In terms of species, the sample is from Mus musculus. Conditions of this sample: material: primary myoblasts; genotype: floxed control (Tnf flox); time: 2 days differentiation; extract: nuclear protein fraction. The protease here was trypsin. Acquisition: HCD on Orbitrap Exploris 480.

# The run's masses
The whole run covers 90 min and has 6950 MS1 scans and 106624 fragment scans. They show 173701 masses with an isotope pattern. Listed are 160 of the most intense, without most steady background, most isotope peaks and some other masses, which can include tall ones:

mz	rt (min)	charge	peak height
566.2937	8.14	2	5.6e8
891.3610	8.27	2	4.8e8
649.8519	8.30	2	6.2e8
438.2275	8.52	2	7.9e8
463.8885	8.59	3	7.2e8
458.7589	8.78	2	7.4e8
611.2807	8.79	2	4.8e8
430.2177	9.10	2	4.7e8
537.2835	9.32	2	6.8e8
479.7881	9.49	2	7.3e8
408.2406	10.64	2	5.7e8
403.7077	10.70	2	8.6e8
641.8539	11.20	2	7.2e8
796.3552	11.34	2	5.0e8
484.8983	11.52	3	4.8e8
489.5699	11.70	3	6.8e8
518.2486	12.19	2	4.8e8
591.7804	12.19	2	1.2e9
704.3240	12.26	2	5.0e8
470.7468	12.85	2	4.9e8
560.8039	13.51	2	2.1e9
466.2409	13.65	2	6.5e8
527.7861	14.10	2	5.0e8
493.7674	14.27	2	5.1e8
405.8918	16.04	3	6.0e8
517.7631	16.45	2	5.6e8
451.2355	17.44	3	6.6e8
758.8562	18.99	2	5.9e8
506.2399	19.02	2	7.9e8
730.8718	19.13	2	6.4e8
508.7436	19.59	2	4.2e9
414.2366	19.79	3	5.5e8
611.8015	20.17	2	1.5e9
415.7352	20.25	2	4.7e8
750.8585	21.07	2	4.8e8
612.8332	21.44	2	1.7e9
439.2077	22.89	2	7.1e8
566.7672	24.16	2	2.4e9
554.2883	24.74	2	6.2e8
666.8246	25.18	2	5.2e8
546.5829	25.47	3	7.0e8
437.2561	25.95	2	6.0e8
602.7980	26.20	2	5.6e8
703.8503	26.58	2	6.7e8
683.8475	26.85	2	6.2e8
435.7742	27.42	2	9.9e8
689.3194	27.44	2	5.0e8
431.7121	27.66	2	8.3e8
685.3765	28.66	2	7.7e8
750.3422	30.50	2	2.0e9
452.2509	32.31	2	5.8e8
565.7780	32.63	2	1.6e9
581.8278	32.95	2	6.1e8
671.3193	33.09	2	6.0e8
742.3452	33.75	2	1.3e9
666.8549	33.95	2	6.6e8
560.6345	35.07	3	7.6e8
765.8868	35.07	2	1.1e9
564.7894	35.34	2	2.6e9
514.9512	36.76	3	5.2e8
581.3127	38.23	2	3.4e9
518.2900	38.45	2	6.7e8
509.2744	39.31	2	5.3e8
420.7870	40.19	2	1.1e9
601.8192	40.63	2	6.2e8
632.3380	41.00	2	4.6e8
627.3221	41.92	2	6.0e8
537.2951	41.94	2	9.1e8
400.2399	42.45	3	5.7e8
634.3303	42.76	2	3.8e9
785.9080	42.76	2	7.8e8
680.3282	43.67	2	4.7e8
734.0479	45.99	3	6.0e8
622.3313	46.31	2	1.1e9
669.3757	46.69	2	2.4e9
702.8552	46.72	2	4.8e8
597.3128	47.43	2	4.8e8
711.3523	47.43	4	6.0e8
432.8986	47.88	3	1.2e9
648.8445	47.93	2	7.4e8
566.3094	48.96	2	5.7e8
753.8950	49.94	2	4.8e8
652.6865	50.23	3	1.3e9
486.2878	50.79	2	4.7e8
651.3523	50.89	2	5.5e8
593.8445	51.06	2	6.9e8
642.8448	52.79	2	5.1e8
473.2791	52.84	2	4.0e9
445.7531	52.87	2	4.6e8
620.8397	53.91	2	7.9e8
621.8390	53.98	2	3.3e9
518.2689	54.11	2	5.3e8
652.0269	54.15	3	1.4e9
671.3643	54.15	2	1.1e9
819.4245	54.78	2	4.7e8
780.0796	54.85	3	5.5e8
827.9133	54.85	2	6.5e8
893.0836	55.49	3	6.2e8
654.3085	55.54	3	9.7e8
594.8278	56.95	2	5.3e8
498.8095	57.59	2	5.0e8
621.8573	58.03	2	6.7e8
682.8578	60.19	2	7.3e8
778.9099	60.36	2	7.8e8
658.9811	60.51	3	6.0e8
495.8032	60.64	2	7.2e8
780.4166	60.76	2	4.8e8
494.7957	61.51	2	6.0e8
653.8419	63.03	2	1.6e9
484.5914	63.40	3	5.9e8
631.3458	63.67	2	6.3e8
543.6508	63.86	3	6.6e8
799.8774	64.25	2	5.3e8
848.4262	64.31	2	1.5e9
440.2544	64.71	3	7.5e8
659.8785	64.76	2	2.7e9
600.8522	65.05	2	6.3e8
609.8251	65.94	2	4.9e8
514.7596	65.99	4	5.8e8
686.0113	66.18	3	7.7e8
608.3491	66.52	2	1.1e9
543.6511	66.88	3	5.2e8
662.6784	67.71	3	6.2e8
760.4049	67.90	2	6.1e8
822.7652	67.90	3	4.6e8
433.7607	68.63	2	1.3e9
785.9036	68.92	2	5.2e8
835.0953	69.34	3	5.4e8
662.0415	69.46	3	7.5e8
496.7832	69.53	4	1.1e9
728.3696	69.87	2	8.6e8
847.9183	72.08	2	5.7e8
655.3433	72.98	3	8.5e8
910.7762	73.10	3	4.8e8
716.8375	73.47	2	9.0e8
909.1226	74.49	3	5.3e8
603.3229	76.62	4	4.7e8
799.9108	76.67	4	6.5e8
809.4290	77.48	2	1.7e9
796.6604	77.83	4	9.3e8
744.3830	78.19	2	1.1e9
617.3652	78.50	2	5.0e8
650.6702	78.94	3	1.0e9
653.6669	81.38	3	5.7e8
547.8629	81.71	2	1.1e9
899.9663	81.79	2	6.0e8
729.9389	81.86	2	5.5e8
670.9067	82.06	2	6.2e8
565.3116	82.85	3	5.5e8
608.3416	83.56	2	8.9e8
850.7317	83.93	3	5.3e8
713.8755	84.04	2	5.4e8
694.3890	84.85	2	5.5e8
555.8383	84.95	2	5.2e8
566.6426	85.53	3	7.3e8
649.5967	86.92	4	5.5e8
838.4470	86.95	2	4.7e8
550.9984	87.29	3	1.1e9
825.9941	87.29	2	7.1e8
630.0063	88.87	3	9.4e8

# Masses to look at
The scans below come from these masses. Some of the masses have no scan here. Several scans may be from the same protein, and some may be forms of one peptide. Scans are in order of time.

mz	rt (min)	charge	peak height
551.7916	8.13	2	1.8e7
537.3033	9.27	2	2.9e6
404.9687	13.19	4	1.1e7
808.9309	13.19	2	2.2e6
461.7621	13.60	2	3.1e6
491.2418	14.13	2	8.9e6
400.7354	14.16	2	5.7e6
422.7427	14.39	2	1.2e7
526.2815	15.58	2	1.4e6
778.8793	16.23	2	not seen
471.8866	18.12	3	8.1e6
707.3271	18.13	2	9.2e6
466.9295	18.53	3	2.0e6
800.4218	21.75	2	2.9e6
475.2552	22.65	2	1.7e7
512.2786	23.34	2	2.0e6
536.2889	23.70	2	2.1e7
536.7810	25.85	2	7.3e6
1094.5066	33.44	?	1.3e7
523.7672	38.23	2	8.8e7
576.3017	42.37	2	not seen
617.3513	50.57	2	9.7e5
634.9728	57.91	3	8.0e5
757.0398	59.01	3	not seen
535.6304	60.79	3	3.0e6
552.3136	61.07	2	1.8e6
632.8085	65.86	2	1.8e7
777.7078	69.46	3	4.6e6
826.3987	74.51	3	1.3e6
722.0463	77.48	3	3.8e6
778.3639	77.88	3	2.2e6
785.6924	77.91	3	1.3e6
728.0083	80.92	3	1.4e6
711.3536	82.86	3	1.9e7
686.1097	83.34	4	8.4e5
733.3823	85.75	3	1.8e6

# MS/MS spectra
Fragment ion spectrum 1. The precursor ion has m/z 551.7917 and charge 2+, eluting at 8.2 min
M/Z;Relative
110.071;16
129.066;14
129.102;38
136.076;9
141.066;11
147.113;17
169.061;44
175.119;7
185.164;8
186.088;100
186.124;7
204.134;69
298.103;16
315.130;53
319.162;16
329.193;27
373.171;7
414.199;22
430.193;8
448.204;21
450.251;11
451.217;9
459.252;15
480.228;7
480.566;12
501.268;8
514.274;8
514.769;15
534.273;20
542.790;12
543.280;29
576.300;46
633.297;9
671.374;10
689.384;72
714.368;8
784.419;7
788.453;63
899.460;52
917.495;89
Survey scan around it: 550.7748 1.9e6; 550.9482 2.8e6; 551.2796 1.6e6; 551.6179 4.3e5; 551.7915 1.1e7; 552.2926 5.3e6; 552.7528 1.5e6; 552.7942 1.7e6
Potential peptides:
  GQEVIKEDGK (confidence 99%)
What each peak is:
m/z 186.088: b2
m/z 917.495: y8
m/z 689.384: y6
m/z 204.134: y2
m/z 788.453: y7
m/z 315.130: b3
m/z 576.300: y5
m/z 169.061: b2-17
m/z 129.102: y1-18
m/z 543.280: precursor-17^2
m/z 414.199: b4
m/z 448.204: y4
m/z 147.113: y1
m/z 319.162: y3
m/z 298.103: b3-17
m/z 514.769: y9-17^2
m/z 459.252: y8^2
m/z 542.790: precursor-18^2
m/z 671.374: y6-18
m/z 430.193: y4-18
m/z 514.274: y9-18^2
m/z 784.419: b7
m/z 373.171: internal KED
m/z 186.124: y2-18

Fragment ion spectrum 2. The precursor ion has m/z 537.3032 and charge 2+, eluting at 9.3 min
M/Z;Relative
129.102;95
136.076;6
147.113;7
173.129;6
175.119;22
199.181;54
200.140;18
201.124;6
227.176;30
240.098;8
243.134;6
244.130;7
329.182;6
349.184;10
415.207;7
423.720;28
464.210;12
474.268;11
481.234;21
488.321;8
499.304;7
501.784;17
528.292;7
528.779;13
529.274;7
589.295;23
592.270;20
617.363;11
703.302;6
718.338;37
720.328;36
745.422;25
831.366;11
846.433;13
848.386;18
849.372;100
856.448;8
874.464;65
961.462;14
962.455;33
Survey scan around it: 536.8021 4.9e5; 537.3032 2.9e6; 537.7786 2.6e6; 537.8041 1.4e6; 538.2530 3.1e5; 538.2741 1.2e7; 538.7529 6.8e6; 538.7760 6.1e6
Potential peptides:
  AKEQETVLR (confidence 99%)
What each peak is:
m/z 874.464: y7
m/z 745.422: y6
m/z 175.119: y1
m/z 200.140: b2
m/z 501.784: y8^2
m/z 617.363: y5
m/z 856.448: y7-18
m/z 488.321: y4
m/z 528.292: precursor-18^2
m/z 329.182: b3

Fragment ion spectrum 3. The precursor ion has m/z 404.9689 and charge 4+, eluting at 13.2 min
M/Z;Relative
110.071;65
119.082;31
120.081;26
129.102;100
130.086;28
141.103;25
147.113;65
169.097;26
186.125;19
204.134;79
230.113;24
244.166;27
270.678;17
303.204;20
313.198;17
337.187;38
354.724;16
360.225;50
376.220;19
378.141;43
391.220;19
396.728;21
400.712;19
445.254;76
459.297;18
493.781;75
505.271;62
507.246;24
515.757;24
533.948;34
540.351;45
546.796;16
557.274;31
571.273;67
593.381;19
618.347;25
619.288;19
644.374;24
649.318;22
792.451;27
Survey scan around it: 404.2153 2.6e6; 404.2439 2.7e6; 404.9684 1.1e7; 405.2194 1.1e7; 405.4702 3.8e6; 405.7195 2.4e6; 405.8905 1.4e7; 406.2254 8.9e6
Potential peptides:
  QEHIQVTHGQVGVGK (confidence 99%)
What each peak is:
m/z 129.102: y1-18
m/z 204.134: y2
m/z 571.273: b10-17^2
m/z 110.071: imm H
m/z 147.113: y1
m/z 360.225: y4
m/z 378.141: b3-17
m/z 130.086: y1-17
m/z 644.374: y7
m/z 230.113: a2
m/z 515.757: b9^2
m/z 507.246: b9-17^2
m/z 649.318: b12-17^2
m/z 303.204: y3
m/z 186.125: y2-18
m/z 391.220: y8^2
m/z 619.288: b5-17
m/z 400.712: precursor-17^4
m/z 459.297: y5
m/z 546.796: y11-17^2

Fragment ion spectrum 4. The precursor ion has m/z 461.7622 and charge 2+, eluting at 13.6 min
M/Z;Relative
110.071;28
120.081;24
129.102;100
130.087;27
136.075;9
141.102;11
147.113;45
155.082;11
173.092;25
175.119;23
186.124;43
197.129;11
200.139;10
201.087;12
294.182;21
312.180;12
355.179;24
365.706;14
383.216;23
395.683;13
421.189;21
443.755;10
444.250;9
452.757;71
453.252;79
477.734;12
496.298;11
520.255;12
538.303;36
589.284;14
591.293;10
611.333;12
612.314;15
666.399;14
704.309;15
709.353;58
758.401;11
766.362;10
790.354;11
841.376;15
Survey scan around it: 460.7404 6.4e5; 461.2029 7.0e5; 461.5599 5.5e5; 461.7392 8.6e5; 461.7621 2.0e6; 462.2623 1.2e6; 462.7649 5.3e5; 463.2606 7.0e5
Potential peptides:
  QQKPFFK (confidence 98%)
What each peak is:
m/z 129.102: y1-18
m/z 453.252: precursor-17^2
m/z 452.757: precursor-18^2
m/z 147.113: y1
m/z 538.303: y4
m/z 130.087: y1-17
m/z 120.081: imm F
m/z 294.182: y2
m/z 612.314: b5-17
m/z 666.399: y5
m/z 611.333: b5-18
m/z 758.401: b6-18

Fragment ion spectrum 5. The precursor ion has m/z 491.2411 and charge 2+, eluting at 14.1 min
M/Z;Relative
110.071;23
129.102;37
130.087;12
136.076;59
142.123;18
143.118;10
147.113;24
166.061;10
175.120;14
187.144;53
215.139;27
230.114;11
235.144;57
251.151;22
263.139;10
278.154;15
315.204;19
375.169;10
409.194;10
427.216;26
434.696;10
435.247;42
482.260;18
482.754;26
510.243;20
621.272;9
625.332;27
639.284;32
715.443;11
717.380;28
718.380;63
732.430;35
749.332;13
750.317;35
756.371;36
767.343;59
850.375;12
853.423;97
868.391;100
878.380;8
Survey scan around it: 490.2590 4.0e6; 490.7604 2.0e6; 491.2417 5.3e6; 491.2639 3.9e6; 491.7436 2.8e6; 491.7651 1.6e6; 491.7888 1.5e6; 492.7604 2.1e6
Potential peptides:
  ITQETMMK (confidence 99%)
What each peak is:
m/z 868.391: y7
m/z 767.343: y6
m/z 187.144: a2
m/z 129.102: y1-18
m/z 750.317: y6-17
m/z 639.284: y5
m/z 215.139: b2
m/z 147.113: y1
m/z 510.243: y4
m/z 315.204: a3
m/z 278.154: y2
m/z 749.332: y6-18
m/z 130.087: y1-17
m/z 850.375: y7-18
m/z 434.696: y7^2
m/z 409.194: y3
m/z 375.169: y6-18^2
m/z 621.272: y5-18

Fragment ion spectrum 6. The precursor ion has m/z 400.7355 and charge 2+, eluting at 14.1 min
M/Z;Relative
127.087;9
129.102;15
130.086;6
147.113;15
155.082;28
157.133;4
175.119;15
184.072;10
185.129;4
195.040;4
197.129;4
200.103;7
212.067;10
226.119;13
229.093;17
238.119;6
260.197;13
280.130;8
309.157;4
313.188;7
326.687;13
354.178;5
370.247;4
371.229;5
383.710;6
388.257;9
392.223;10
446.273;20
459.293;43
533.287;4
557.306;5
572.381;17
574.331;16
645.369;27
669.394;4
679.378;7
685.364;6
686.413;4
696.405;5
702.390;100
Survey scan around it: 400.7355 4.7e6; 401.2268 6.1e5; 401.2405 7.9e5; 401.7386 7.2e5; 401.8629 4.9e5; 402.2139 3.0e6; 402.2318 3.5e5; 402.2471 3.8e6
Potential peptides:
  NNIAQLK (confidence 99%)
What each peak is:
m/z 459.293: y4
m/z 229.093: b2
m/z 572.381: y5
m/z 129.102: y1-18
m/z 147.113: y1
m/z 260.197: y2
m/z 212.067: b2-17
m/z 392.223: precursor-17^2
m/z 388.257: y3
m/z 313.188: internal IAQ
m/z 130.086: y1-17
m/z 371.229: y3-17
m/z 370.247: y3-18
m/z 669.394: y6-17

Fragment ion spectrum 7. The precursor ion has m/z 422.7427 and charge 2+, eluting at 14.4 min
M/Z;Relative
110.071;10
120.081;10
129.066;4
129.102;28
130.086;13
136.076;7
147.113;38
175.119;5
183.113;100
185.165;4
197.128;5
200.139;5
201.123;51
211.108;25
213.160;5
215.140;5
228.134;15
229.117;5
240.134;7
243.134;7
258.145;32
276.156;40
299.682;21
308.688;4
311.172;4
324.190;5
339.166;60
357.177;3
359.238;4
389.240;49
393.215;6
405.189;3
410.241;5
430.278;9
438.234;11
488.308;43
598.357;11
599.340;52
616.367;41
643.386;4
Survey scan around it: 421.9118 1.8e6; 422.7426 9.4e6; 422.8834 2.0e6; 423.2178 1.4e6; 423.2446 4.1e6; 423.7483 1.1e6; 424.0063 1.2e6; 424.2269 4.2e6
Potential peptides:
  EVQVIEK (confidence 99%)
What each peak is:
m/z 339.166: b3-18
m/z 599.340: y5-17
m/z 201.123: a2
m/z 389.240: y3
m/z 488.308: y4
m/z 616.367: y5
m/z 276.156: y2
m/z 147.113: y1
m/z 258.145: y2-18
m/z 129.102: y1-18
m/z 211.108: b2-18
m/z 299.682: y5-18^2
m/z 228.134: internal VQ
m/z 130.086: y1-17
m/z 598.357: y5-18
m/z 438.234: b4-18
m/z 243.134: internal IE
m/z 229.117: b2
m/z 215.140: internal IE-28
m/z 213.160: internal VI
m/z 200.139: internal VQ-28
m/z 185.165: internal VI-28
m/z 308.688: y5^2
m/z 357.177: b3

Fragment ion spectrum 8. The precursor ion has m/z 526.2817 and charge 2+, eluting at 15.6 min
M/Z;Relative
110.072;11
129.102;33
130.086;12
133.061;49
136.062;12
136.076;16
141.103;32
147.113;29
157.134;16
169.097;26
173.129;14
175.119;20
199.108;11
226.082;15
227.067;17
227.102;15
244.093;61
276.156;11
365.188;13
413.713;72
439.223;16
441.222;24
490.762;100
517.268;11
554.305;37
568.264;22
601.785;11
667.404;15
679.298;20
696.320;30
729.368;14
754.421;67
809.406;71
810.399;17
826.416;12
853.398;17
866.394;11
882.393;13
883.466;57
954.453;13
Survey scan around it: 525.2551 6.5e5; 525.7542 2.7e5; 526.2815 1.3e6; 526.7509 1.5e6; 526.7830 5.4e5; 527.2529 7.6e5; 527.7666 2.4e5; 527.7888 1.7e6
Potential peptides:
  APESILHER (confidence 99%)
What each peak is:
m/z 490.762: y8^2
m/z 754.421: y6
m/z 883.466: y7
m/z 554.305: y4
m/z 141.103: a2
m/z 169.097: b2
m/z 441.222: y3
m/z 175.119: y1
m/z 439.223: b8^2
m/z 110.072: imm H

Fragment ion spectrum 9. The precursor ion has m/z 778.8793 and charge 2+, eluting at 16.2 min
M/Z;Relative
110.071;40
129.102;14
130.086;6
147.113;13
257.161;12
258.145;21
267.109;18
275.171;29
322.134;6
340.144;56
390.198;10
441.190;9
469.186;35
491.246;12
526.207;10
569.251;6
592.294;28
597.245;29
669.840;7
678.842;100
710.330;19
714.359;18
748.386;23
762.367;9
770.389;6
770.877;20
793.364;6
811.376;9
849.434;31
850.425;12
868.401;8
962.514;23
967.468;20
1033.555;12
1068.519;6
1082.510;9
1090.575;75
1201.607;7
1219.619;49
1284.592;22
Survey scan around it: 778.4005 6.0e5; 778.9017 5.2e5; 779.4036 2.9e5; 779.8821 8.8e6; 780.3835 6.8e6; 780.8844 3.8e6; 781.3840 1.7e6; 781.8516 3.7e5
Potential peptides: unassigned

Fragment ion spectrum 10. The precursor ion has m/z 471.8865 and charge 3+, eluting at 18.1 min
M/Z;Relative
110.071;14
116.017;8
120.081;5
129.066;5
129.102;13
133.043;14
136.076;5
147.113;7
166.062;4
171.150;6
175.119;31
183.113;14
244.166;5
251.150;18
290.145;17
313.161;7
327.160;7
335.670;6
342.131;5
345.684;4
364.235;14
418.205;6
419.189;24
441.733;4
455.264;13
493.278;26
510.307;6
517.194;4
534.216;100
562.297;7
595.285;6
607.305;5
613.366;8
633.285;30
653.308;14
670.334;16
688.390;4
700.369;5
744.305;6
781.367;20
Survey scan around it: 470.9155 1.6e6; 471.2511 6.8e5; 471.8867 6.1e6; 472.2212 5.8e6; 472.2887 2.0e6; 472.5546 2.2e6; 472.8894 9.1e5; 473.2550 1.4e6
Potential peptides:
  IHLEC[Carbamidomethyl]QVDEDR (confidence 99%)
What each peak is:
m/z 534.216: y4
m/z 175.119: y1
m/z 633.285: y5
m/z 493.278: b4
m/z 419.189: y3
m/z 781.367: b6
m/z 251.150: b2
m/z 290.145: y2
m/z 364.235: b3
m/z 133.043: imm C(cam)
m/z 653.308: b5
m/z 110.071: imm H
m/z 327.160: b5^2
m/z 517.194: y4-17

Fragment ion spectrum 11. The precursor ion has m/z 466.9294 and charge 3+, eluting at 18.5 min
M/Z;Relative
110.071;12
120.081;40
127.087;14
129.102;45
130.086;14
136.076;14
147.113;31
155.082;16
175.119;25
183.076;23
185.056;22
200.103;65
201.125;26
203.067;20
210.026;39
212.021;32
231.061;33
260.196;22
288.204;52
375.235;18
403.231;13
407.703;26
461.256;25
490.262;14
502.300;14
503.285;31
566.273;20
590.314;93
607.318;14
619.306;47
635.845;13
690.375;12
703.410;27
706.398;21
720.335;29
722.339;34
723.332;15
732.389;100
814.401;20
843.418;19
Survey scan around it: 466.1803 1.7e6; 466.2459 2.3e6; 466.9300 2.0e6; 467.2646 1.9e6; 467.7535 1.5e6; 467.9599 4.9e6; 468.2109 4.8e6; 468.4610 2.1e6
Potential peptides:
  KTKDELLHWTK (confidence 60%)
What each peak is:
m/z 129.102: y1-18
m/z 147.113: y1
m/z 461.256: precursor-17^3
m/z 130.086: y1-17
m/z 635.845: y10^2
m/z 110.071: imm H

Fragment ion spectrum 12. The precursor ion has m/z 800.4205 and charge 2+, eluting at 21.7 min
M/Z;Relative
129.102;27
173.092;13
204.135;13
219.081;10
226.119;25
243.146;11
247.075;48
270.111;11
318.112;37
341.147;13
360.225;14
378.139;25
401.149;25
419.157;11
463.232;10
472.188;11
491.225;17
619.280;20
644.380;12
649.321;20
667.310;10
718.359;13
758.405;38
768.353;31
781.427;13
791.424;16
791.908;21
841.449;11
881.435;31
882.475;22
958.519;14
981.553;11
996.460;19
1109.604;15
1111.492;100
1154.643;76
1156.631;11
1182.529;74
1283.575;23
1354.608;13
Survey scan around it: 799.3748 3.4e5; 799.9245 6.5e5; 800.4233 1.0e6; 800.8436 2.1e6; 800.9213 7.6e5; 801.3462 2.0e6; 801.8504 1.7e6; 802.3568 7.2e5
Against scan 3, the neutral mass is about 17.02 Da lighter. The peaks in common include that scan's y2, y4 and y7.
Potential peptides:
  [Gln->pyro-Glu]-QEHIQVTHGQVGVGK (confidence 99%)
What each peak is:
m/z 129.102: y1-18
m/z 378.139: b3
m/z 882.475: y9
m/z 791.908: precursor-17^2
m/z 649.321: b12^2
m/z 619.280: b5
m/z 996.460: b9-17
m/z 491.225: b4
m/z 791.424: precursor-18^2
m/z 1109.604: y11
m/z 360.225: y4
m/z 204.135: y2
m/z 718.359: b6
m/z 781.427: y8
m/z 644.380: y7
m/z 981.553: y10
m/z 463.232: a4

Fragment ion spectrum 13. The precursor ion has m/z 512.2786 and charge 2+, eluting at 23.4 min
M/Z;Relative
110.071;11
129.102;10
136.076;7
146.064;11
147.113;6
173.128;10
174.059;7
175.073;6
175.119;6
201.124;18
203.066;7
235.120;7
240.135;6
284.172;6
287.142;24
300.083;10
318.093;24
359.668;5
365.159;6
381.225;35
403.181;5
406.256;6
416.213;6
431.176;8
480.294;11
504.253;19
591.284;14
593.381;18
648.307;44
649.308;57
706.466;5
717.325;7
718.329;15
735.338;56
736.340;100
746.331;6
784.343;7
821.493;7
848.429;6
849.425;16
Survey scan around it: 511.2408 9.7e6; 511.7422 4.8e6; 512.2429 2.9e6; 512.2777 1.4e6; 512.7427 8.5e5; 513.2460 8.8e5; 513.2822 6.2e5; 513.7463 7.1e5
Potential peptides:
  N[Deamidated]SDIIVPHK (confidence 98%)
What each peak is:
m/z 381.225: y3
m/z 318.093: b3
m/z 593.381: y5
m/z 110.071: imm H
m/z 480.294: y4
m/z 300.083: b3-18
m/z 129.102: y1-18
m/z 431.176: b4
m/z 203.066: b2
m/z 821.493: y7
m/z 175.073: a2
m/z 147.113: y1
m/z 284.172: y2
m/z 403.181: a4
m/z 706.466: y6

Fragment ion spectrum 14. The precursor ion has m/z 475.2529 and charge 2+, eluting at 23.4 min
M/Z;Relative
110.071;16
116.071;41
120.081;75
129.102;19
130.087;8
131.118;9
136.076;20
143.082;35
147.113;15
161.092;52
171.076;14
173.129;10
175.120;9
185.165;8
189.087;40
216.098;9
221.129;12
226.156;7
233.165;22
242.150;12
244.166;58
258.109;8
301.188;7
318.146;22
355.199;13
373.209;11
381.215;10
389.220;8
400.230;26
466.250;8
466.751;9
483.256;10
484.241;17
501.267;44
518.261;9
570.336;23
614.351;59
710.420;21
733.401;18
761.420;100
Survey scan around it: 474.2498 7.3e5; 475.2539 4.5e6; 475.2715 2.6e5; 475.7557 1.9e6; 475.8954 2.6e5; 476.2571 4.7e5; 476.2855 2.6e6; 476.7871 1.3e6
Potential peptides:
  STFIQEPK (confidence 99%)
What each peak is:
m/z 761.420: y6
m/z 120.081: imm F
m/z 614.351: y5
m/z 244.166: y2
m/z 161.092: a2
m/z 501.267: y4
m/z 189.087: b2
m/z 318.146: b3-18
m/z 129.102: y1-18
m/z 484.241: y4-17
m/z 147.113: y1
m/z 171.076: b2-18
m/z 355.199: y3-18
m/z 242.150: internal IQ
m/z 373.209: y3
m/z 483.256: y4-18
m/z 381.215: y6^2
m/z 518.261: internal FIQE
m/z 466.751: precursor-18^2 M+1
m/z 466.250: precursor-18^2
m/z 130.087: y1-17
m/z 389.220: internal FIQ
m/z 258.109: internal QE
m/z 226.156: y2-18

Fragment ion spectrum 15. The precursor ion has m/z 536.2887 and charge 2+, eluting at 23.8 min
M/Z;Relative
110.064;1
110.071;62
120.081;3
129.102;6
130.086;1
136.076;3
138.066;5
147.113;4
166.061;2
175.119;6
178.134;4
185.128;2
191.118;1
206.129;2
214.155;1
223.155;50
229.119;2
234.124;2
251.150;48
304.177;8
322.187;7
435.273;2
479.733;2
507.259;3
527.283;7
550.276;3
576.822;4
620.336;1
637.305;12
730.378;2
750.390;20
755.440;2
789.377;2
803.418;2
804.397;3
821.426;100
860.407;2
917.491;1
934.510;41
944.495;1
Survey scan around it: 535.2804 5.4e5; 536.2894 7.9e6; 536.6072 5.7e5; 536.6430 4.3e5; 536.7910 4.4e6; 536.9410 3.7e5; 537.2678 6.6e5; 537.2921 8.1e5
Potential peptides:
  HLALSNNFR (confidence 99%)
What each peak is:
m/z 821.426: y7
m/z 110.071: imm H
m/z 223.155: a2
m/z 251.150: b2
m/z 934.510: y8
m/z 750.390: b7
m/z 637.305: y5
m/z 304.177: b3-18
m/z 527.283: precursor-18^2
m/z 322.187: b3
m/z 175.119: y1
m/z 804.397: y7-17
m/z 120.081: imm F
m/z 550.276: y4
m/z 435.273: b4
m/z 803.418: y7-18
m/z 185.128: internal LA
m/z 917.491: y8-17

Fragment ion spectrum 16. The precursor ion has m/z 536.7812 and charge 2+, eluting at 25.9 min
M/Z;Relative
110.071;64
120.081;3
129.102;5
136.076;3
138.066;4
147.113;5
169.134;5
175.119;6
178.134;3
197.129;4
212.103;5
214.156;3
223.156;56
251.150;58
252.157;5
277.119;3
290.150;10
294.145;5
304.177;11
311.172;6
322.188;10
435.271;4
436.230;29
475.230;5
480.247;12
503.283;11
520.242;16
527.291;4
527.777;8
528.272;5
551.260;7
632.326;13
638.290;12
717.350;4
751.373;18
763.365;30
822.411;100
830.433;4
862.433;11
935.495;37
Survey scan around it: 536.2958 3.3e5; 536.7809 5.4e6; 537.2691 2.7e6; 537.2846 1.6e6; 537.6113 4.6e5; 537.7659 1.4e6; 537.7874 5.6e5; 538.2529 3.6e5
Relative to scan 15, the neutral mass is about 0.99 Da heavier. Recurring here: scan 15's b2, b3, b4 and y1. Shifted by that mass: scan 15's b7 to 751.373, y4 to 551.260, y5 to 638.290, y7 to 822.411, y8 to 935.495.
Potential peptides:
  HLALSN[Deamidated]NFR (confidence 98%)
What each peak is:
m/z 822.411: y7
m/z 110.071: imm H
m/z 251.150: b2
m/z 223.156: a2
m/z 935.495: y8
m/z 436.230: y3
m/z 751.373: b7
m/z 638.290: y5
m/z 304.177: b3-18
m/z 322.188: b3
m/z 527.777: precursor-18^2
m/z 551.260: y4
m/z 175.119: y1
m/z 528.272: precursor-17^2
m/z 435.271: b4
m/z 120.081: imm F

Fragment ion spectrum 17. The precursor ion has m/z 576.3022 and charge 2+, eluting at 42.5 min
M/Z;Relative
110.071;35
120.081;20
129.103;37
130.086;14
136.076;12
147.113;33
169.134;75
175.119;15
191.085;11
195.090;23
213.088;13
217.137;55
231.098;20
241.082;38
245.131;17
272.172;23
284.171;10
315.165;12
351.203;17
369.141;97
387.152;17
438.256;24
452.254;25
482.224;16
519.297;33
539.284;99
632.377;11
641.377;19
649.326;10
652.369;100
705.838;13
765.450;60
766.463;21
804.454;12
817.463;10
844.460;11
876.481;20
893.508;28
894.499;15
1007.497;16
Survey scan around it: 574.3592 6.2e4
Potential peptides:
  EEQLLSTGFK (confidence 99%)
What each peak is:
m/z 652.369: y6
m/z 539.284: y5
m/z 369.141: b3-18
m/z 765.450: y7
m/z 241.082: b2-18
m/z 129.103: y1-18
m/z 147.113: y1
m/z 893.508: y8
m/z 452.254: y4
m/z 438.256: y8-18^2
m/z 876.481: y8-17
m/z 231.098: a2
m/z 120.081: imm F
m/z 387.152: b3
m/z 351.203: y3
m/z 482.224: b4-18
m/z 130.086: y1-17

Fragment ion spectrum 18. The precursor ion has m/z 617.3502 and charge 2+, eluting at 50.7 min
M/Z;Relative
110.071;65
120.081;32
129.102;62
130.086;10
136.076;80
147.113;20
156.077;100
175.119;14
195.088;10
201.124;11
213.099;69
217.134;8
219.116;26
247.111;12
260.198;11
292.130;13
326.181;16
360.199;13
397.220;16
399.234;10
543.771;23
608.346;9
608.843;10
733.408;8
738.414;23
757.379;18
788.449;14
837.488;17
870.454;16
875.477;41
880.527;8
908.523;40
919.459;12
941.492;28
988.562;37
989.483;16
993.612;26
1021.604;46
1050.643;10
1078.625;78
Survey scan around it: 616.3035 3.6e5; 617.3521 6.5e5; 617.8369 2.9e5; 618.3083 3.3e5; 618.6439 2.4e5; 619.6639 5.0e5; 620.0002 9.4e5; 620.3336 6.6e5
Potential peptides:
  RIEPLEVALGH (confidence 99%)
What each peak is:
m/z 156.077: y1
m/z 1078.625: b10
m/z 213.099: y2
m/z 110.071: imm H
m/z 1021.604: b9
m/z 908.523: b8
m/z 993.612: a9
m/z 738.414: b6
m/z 837.488: b7
m/z 326.181: y3
m/z 397.220: y4
m/z 608.843: precursor-17^2
m/z 195.088: y2-18
m/z 399.234: b3
m/z 608.346: precursor-18^2
m/z 880.527: a8

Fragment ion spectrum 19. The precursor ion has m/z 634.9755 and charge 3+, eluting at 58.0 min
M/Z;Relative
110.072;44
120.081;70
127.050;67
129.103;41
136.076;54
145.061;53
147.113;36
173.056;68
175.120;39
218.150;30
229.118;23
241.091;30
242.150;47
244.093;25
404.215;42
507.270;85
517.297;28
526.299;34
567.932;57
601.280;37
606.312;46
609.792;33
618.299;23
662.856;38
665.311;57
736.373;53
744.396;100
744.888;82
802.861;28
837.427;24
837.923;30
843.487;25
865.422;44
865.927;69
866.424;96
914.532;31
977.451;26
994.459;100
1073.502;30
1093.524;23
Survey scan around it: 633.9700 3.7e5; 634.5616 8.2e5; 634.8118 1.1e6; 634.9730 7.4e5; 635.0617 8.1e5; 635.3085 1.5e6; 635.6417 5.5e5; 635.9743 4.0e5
Potential peptides:
  GDGGEYLC[Carbamidomethyl]HAVNIIGEAK (confidence 99%)
What each peak is:
m/z 866.424: y16^2 M+1
m/z 865.927: y16^2
m/z 173.056: b2
m/z 136.076: imm Y
m/z 145.061: a2
m/z 606.312: y11^2
m/z 110.072: imm H
m/z 404.215: y4
m/z 129.103: y1-18
m/z 662.856: y12^2
m/z 147.113: y1
m/z 526.299: y10^2
m/z 914.532: y9
m/z 837.923: y15^2 M+1
m/z 218.150: y2
m/z 517.297: y5
m/z 244.093: internal GGE
m/z 843.487: y8
m/z 837.427: y15^2

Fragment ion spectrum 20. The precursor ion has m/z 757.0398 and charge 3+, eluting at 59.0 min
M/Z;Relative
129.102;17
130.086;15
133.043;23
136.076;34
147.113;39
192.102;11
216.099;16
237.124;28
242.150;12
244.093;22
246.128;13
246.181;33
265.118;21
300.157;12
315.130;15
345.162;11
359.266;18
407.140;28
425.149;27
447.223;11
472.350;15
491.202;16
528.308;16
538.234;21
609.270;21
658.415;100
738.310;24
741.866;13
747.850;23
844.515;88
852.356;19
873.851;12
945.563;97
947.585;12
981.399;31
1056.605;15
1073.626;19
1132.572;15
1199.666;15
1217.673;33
Potential peptides:
  YTC[Carbamidomethyl]LAENEAGSQTSVGELIVK (confidence 99%)
What each peak is:
m/z 658.415: y6
m/z 945.563: y9
m/z 844.515: y8
m/z 147.113: y1
m/z 136.076: imm Y
m/z 246.181: y2
m/z 1217.673: y12
m/z 981.399: b8
m/z 237.124: a2
m/z 407.140: b3-18
m/z 425.149: b3
m/z 738.310: b6
m/z 133.043: imm C(cam)
m/z 244.093: internal EN
m/z 265.118: b2
m/z 609.270: b5
m/z 538.234: b4
m/z 852.356: b7
m/z 1073.626: y10
m/z 359.266: y3
m/z 129.102: y1-18
m/z 216.099: internal SQ
m/z 528.308: y10-18^2
m/z 472.350: y4
m/z 1199.666: y12-18
m/z 130.086: y1-17
m/z 315.130: internal AEN
m/z 300.157: internal GEL
m/z 345.162: internal C[Carbamidomethyl]LA

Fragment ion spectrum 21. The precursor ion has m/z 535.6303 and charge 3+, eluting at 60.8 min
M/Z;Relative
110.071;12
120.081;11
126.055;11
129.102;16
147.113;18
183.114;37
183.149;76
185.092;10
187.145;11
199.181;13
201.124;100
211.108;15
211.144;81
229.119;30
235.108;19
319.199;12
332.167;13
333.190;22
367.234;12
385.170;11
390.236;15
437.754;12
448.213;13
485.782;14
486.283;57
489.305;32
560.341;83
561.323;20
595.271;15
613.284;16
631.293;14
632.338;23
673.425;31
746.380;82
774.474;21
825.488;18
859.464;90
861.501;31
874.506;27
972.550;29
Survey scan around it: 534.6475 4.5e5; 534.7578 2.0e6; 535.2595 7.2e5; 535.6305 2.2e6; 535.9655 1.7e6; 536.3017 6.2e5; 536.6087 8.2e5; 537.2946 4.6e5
Potential peptides:
  EVETTALSTIAVATAK (confidence 99%)
What each peak is:
m/z 201.124: a2
m/z 560.341: y6
m/z 489.305: y5
m/z 861.501: y9
m/z 673.425: y7
m/z 229.119: b2
m/z 774.474: y8
m/z 147.113: y1
m/z 613.284: b6-18
m/z 129.102: y1-18
m/z 211.108: b2-18
m/z 390.236: y4
m/z 631.293: b6
m/z 319.199: y3

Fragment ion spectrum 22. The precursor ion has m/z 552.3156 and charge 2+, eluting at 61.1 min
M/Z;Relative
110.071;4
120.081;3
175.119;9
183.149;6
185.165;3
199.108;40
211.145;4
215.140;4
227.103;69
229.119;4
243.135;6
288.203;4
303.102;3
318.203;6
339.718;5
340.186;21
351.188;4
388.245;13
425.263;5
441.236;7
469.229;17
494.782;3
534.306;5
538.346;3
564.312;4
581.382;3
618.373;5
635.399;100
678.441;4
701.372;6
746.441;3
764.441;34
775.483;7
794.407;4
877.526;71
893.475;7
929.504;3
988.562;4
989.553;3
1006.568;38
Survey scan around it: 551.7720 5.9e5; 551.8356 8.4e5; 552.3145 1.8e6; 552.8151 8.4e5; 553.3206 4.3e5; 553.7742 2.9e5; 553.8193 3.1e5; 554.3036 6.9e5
Potential peptides:
  PELEPLHLR (confidence 99%)
What each peak is:
m/z 635.399: y5
m/z 877.526: y7
m/z 227.103: b2
m/z 199.108: a2
m/z 1006.568: y8
m/z 764.441: y6
m/z 340.186: b3
m/z 469.229: b4
m/z 175.119: y1
m/z 441.236: a4
m/z 183.149: internal PL-28
m/z 318.203: y5^2
m/z 243.135: internal EL
m/z 425.263: y3
m/z 618.373: y5-17
m/z 211.145: internal PL
m/z 988.562: y8-18
m/z 110.071: imm H
m/z 215.140: internal EL-28
m/z 288.203: y2
m/z 929.504: b8
m/z 494.782: y8-18^2
m/z 538.346: y4

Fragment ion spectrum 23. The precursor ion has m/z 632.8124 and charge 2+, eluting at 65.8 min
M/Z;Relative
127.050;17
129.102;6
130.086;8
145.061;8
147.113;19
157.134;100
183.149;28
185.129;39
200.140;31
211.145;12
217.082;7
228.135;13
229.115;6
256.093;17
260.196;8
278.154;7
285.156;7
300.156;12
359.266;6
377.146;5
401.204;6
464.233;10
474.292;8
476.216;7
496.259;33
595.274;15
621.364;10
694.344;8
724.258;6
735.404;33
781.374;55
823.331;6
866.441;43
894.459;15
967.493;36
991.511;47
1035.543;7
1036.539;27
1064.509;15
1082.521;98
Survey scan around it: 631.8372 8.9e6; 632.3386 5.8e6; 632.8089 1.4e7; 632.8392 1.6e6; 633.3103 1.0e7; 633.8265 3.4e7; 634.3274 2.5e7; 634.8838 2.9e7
Potential peptides:
  GSEPISVMWMK (confidence 90%)
What each peak is:
m/z 781.374: y6
m/z 991.511: y8
m/z 496.259: y8^2
m/z 147.113: y1
m/z 127.050: b2-18
m/z 256.093: b3-18
m/z 595.274: y4
m/z 894.459: y7
m/z 464.233: y3
m/z 694.344: y5
m/z 130.086: y1-17
m/z 145.061: b2
m/z 278.154: y2
m/z 129.102: y1-18

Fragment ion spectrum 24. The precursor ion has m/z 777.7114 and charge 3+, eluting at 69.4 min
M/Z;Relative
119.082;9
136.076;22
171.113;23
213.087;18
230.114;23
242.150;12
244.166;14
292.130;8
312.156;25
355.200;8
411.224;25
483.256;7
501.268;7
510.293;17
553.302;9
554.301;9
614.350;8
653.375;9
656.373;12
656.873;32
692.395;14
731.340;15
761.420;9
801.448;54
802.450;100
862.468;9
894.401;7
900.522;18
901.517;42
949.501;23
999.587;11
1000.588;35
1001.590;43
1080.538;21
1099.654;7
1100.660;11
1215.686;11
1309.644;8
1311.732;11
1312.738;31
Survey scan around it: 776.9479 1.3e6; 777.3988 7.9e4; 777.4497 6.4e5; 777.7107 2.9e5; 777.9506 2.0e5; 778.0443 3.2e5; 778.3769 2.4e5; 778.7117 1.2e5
Relative to scan 14, the neutral mass is about 1381.62 Da heavier. The peaks in common include that scan's y2, y4, y5 and y6.
Potential peptides:
  TQQEMLYQTQMSTFIQEPK (confidence 90%)
What each peak is:
m/z 949.501: y8
m/z 230.114: b2
m/z 136.076: imm Y
m/z 1080.538: y9
m/z 213.087: b2-17
m/z 731.340: b6
m/z 244.166: y2
m/z 761.420: y6
m/z 862.468: y7
m/z 355.200: y3-18
m/z 1309.644: y11
m/z 614.350: y5
m/z 894.401: b7
m/z 483.256: y4-18
m/z 501.268: y4
Probably mixed in: VAAPDVVVPTLDTVR [z=2] - b2 171.113, b3 242.150, b6 553.302, y7 801.448, y9 999.587

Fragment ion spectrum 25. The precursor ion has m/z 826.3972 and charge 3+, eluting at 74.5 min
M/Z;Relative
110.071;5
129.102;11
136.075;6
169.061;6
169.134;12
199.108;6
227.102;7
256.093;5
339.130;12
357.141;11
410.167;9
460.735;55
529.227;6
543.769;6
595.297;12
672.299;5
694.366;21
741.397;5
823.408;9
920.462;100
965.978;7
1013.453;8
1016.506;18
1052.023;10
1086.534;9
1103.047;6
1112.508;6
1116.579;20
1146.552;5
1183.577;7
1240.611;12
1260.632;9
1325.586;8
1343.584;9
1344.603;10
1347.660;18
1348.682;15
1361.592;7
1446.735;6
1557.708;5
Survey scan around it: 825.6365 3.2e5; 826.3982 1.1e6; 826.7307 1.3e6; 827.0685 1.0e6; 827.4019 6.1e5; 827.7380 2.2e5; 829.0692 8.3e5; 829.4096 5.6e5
Potential peptides:
  EGSTATFEAHVSGSPVPEVSWFR (confidence 99%)
What each peak is:
m/z 920.462: y7
m/z 460.735: y7^2
m/z 694.366: y5
m/z 1116.579: y9
m/z 1016.506: y18^2
m/z 1347.660: y12
m/z 595.297: y4
m/z 357.141: b4-18
m/z 1052.023: y19^2
m/z 823.408: y6
m/z 1343.584: b14-18
m/z 1260.632: y11
m/z 227.102: internal PE
m/z 1361.592: b14
m/z 965.978: y17^2
m/z 1446.735: y13
m/z 169.061: b2-18
m/z 1112.508: b11-18
m/z 529.227: b6-18
m/z 199.108: internal PE-28
m/z 672.299: b14-18^2
m/z 110.071: imm H
m/z 1557.708: b16
m/z 256.093: b3-18

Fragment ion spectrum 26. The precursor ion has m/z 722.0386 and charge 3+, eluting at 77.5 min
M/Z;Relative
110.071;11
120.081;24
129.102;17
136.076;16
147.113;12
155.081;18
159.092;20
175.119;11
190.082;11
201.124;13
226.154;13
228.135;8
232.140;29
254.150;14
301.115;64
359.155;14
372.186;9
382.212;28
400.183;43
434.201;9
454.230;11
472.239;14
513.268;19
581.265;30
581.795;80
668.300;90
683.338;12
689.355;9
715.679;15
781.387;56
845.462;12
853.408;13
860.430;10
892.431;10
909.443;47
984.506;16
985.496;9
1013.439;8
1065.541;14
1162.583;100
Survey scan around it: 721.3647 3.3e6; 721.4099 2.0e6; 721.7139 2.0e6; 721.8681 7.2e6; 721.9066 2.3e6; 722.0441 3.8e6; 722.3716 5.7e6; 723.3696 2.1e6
Potential peptides:
  DGQVISTSTLPGVQISFSDGR (confidence 99%)
What each peak is:
m/z 1162.583: y11
m/z 668.300: y6
m/z 581.795: y11^2
m/z 301.115: b3
m/z 781.387: y7
m/z 909.443: y8
m/z 400.183: b4
m/z 581.265: y5
m/z 232.140: y2
m/z 382.212: internal PGVQ
m/z 120.081: imm F
m/z 513.268: b5
m/z 155.081: internal PG
m/z 984.506: b10-18
m/z 1065.541: y10
m/z 254.150: internal PGV
m/z 201.124: internal IS
m/z 683.338: b7-18
m/z 175.119: y1
m/z 892.431: y8-17
m/z 372.186: a4
m/z 434.201: y4
m/z 985.496: b10-17
m/z 228.135: internal QV

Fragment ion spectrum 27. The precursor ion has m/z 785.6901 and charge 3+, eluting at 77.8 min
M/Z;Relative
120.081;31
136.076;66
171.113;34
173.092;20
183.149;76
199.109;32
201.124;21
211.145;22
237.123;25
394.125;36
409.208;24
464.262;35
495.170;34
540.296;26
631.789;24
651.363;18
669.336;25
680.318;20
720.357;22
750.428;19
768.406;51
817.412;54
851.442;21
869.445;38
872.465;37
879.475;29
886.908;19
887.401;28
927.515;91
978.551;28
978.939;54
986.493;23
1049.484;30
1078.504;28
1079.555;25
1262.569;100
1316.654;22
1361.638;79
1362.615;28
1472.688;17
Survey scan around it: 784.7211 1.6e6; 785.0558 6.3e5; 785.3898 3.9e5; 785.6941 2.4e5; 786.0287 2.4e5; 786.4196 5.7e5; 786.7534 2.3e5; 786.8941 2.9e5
Potential peptides:
  AEPTPSPQFPFADMPPPDTYK + a sodium ion in place of a proton (+21.982 Da) (site open) (confidence 40%)
What each peak is:
m/z 136.076: imm Y
m/z 817.412: y7
m/z 978.939: y17^2
m/z 120.081: imm F
m/z 409.208: y7^2
m/z 720.357: y6
m/z 173.092: a2
m/z 680.318: b7
m/z 886.908: y15^2

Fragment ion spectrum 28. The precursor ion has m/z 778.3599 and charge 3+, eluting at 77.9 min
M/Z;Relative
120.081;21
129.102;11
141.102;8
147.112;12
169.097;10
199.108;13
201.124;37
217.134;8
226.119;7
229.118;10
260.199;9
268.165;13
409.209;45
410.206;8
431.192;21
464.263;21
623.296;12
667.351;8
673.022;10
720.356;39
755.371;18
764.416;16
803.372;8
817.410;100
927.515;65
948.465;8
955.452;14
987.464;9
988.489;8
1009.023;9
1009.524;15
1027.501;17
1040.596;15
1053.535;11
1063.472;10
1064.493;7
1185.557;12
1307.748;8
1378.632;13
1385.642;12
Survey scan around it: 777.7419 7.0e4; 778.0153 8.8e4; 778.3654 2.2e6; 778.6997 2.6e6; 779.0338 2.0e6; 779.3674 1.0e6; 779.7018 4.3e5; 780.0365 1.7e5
Potential peptides:
  AEPTPSPQFPFADMPPPDTYK (confidence 90%)
What each peak is:
m/z 817.410: y7
m/z 409.209: y7^2
m/z 720.356: y6
m/z 120.081: imm F
m/z 431.192: internal PFAD
m/z 955.452: b9
m/z 1378.632: y12
m/z 199.108: internal PT
m/z 623.296: y5
m/z 1385.642: b13
m/z 147.112: y1
m/z 129.102: y1-18
m/z 1063.472: y9
m/z 410.206: internal PSPQ
m/z 226.119: internal PQ

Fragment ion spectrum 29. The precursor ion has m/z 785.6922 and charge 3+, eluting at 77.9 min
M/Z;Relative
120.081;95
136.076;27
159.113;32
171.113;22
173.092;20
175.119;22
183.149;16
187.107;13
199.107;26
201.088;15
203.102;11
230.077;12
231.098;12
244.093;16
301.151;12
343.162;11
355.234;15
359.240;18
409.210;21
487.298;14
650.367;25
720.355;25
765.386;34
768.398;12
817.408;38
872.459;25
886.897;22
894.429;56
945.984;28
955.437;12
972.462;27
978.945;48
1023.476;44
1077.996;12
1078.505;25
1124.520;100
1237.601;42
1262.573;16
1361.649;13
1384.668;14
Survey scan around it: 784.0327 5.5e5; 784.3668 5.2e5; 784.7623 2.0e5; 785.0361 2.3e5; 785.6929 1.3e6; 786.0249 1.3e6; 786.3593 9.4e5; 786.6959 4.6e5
Potential peptides:
  AEPTPSPQFPFADMPPPDTYK plus a sodium ion in place of a proton (+21.982 Da), site not determined (confidence 40%)
What each peak is:
m/z 120.081: imm F
m/z 978.945: y17^2
m/z 817.408: y7
m/z 136.076: imm Y
m/z 720.355: y6
m/z 1078.505: y19^2 M+1
m/z 886.897: y15^2
m/z 409.210: y7^2
m/z 173.092: a2
m/z 201.088: b2
m/z 955.437: b9
m/z 1077.996: y19^2

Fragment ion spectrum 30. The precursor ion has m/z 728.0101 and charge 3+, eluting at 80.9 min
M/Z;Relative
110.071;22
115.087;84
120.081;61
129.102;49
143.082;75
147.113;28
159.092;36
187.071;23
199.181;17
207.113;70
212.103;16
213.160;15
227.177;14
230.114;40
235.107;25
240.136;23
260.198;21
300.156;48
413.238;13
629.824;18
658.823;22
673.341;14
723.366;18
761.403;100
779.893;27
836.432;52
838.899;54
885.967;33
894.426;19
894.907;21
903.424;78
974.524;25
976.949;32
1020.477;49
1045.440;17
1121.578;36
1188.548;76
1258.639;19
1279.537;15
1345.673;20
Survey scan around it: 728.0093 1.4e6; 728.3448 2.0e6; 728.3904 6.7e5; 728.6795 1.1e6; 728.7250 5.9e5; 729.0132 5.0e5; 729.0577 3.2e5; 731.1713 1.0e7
Potential peptides:
  AASFECEVSHFNVPSMWLK (confidence 99%)
What each peak is:
m/z 761.403: y6
m/z 115.087: a2
m/z 903.424: y15^2
m/z 143.082: b2
m/z 207.113: internal SF-28
m/z 120.081: imm F
m/z 838.899: y14^2
m/z 129.102: y1-18
m/z 1020.477: y17^2
m/z 230.114: b3
m/z 159.092: imm W
m/z 1121.578: y9
m/z 976.949: y16^2
m/z 147.113: y1
m/z 974.524: y8
m/z 235.107: internal SF
m/z 110.071: imm H
m/z 894.907: y15-17^2
m/z 260.198: y2
m/z 1345.673: y11
m/z 894.426: y15-18^2
m/z 1258.639: y10
m/z 629.824: y10^2
m/z 212.103: b3-18
m/z 673.341: y11^2

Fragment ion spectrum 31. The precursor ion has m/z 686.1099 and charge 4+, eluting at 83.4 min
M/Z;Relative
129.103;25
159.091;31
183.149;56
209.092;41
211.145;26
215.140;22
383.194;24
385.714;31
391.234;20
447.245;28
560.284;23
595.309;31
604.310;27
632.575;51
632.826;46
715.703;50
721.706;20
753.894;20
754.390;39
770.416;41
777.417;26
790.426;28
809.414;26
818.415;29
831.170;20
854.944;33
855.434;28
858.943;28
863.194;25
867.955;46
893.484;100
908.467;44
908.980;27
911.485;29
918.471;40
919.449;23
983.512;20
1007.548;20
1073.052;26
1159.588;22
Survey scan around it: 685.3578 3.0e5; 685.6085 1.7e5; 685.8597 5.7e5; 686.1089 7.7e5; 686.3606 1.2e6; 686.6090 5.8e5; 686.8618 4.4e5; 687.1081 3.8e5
Potential peptides:
  LTPIGDPTMVVE[Dehydrated]WLHDGKPLEAANR (confidence 15%)
  LTPIGDPT[Dehydrated]MVVEWLHDGKPLEAANR (confidence 15%)
What each peak is for the leading candidate:
m/z 632.575: y23^4
m/z 715.703: y19^3
m/z 632.826: y23^4 M+1
m/z 908.467: y16^2
m/z 770.416: y7
m/z 595.309: y11-18^2
m/z 159.091: imm W
m/z 385.714: y7^2
m/z 818.415: b23^3
m/z 858.943: y15^2
m/z 604.310: y11^2
m/z 777.417: b8-18
m/z 809.414: y14^2
m/z 1073.052: y19^2
m/z 383.194: internal PIGD
m/z 560.284: y5
m/z 215.140: b2
m/z 753.894: y13^2

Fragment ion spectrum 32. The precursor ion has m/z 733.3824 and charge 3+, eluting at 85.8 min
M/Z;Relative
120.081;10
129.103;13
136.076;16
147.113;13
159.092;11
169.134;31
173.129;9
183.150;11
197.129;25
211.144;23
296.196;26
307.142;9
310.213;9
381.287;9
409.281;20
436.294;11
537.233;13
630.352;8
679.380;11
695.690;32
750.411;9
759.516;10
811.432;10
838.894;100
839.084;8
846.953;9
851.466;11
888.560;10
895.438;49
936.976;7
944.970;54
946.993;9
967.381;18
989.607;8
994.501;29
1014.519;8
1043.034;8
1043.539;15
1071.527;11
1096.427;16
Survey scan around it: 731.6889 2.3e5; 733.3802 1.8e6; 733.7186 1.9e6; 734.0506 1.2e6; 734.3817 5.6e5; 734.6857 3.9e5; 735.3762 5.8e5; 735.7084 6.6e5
Potential peptides:
  IPVVLPEDEGIYTAFASNIK plus a sodium ion in place of a proton (+21.982 Da), site not determined (confidence 90%)
What each peak is:
m/z 838.894: y15^2
m/z 944.970: y17^2
m/z 895.438: y16^2
m/z 695.690: y19^3
m/z 169.134: internal PV-28
m/z 994.501: y18^2
m/z 296.196: internal PVV
m/z 197.129: internal PV
m/z 211.144: b2
m/z 409.281: b4
m/z 136.076: imm Y
m/z 1043.539: a10
m/z 129.103: y1-18
m/z 147.113: y1
m/z 851.466: y8
m/z 679.380: y6
m/z 183.150: a2
m/z 1071.527: b10
m/z 120.081: imm F
m/z 381.287: a4
m/z 310.213: b3
m/z 750.411: y7
m/z 1043.034: y19^2
m/z 1014.519: b9

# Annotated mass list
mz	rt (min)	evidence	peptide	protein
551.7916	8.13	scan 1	GQEVIKEDGK	Ttn
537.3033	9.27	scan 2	AKEQETVLR	Ttn
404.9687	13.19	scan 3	QEHIQVTHGQVGVGK	Ttn
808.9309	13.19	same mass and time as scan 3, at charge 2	QEHIQVTHGQVGVGK	Ttn
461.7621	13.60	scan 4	QQKPFFK	Ttn
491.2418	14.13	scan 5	ITQETMMK	a variant or close relative of Ttn
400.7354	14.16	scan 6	NNIAQLK	Ttn
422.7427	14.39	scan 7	EVQVIEK	Ttn
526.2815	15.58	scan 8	APESILHER	Ttn
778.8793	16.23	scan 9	unlabelled	-
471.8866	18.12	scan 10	IHLEC[Carbamidomethyl]QVDEDR	Ttn
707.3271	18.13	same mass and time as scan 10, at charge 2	IHLEC[Carbamidomethyl]QVDEDR	Ttn
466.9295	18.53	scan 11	KTKDELLHWTK (uncertain)	Ttn, if the peptide is right
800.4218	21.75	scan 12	[Gln->pyro-Glu]-QEHIQVTHGQVGVGK	Ttn
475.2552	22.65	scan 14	STFIQEPK	Ttn
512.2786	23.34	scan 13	N[Deamidated]SDIIVPHK	Ttn
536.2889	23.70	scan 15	HLALSNNFR	Ttn
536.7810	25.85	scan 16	HLALSN[Deamidated]NFR	Ttn
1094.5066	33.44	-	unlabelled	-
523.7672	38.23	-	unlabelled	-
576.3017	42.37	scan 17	EEQLLSTGFK	Ttn
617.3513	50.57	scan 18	RIEPLEVALGH	Ttn
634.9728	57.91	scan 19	GDGGEYLC[Carbamidomethyl]HAVNIIGEAK	a variant or close relative of Ttn
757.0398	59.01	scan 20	YTC[Carbamidomethyl]LAENEAGSQTSVGELIVK	Ttn
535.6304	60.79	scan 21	EVETTALSTIAVATAK	Ttn
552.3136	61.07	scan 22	PELEPLHLR	Ttn
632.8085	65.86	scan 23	GSEPISVMWMK	Ttn
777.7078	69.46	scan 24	TQQEMLYQTQMSTFIQEPK	Ttn
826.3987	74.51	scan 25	EGSTATFEAHVSGSPVPEVSWFR	Ttn
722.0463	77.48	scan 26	DGQVISTSTLPGVQISFSDGR	Ttn
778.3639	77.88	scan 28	AEPTPSPQFPFADMPPPDTYK	Ttn
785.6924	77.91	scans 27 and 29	AEPTPSPQFPFADMPPPDTYK plus a sodium ion in place of a proton (+21.982 Da), site not determined (only a guess)	Ttn, if the peptide is right
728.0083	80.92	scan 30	AASFECEVSHFNVPSMWLK	Ttn
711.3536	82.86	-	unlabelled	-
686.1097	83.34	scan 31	LTPIGDPTMVVE[Dehydrated]WLHDGKPLEAANR (only a guess)	Ttn, if the peptide is right
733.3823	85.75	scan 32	IPVVLPEDEGIYTAFASNIK and a sodium ion in place of a proton (+21.982 Da), position not fixed by the fragments	Ttn

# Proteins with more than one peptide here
- Scans 1, 2, 3, 4, 5, 6, 7, 8, 10, 12, 13, 14, 15, 16, 17, 18, 19, 20, 21, 22, 23, 24, 25, 26, 28, 30 and 32: 25 peptides of Titin (Ttn, A2ASS6) or of its close relatives. Scans 11, 27, 29 and 31 may belong here too.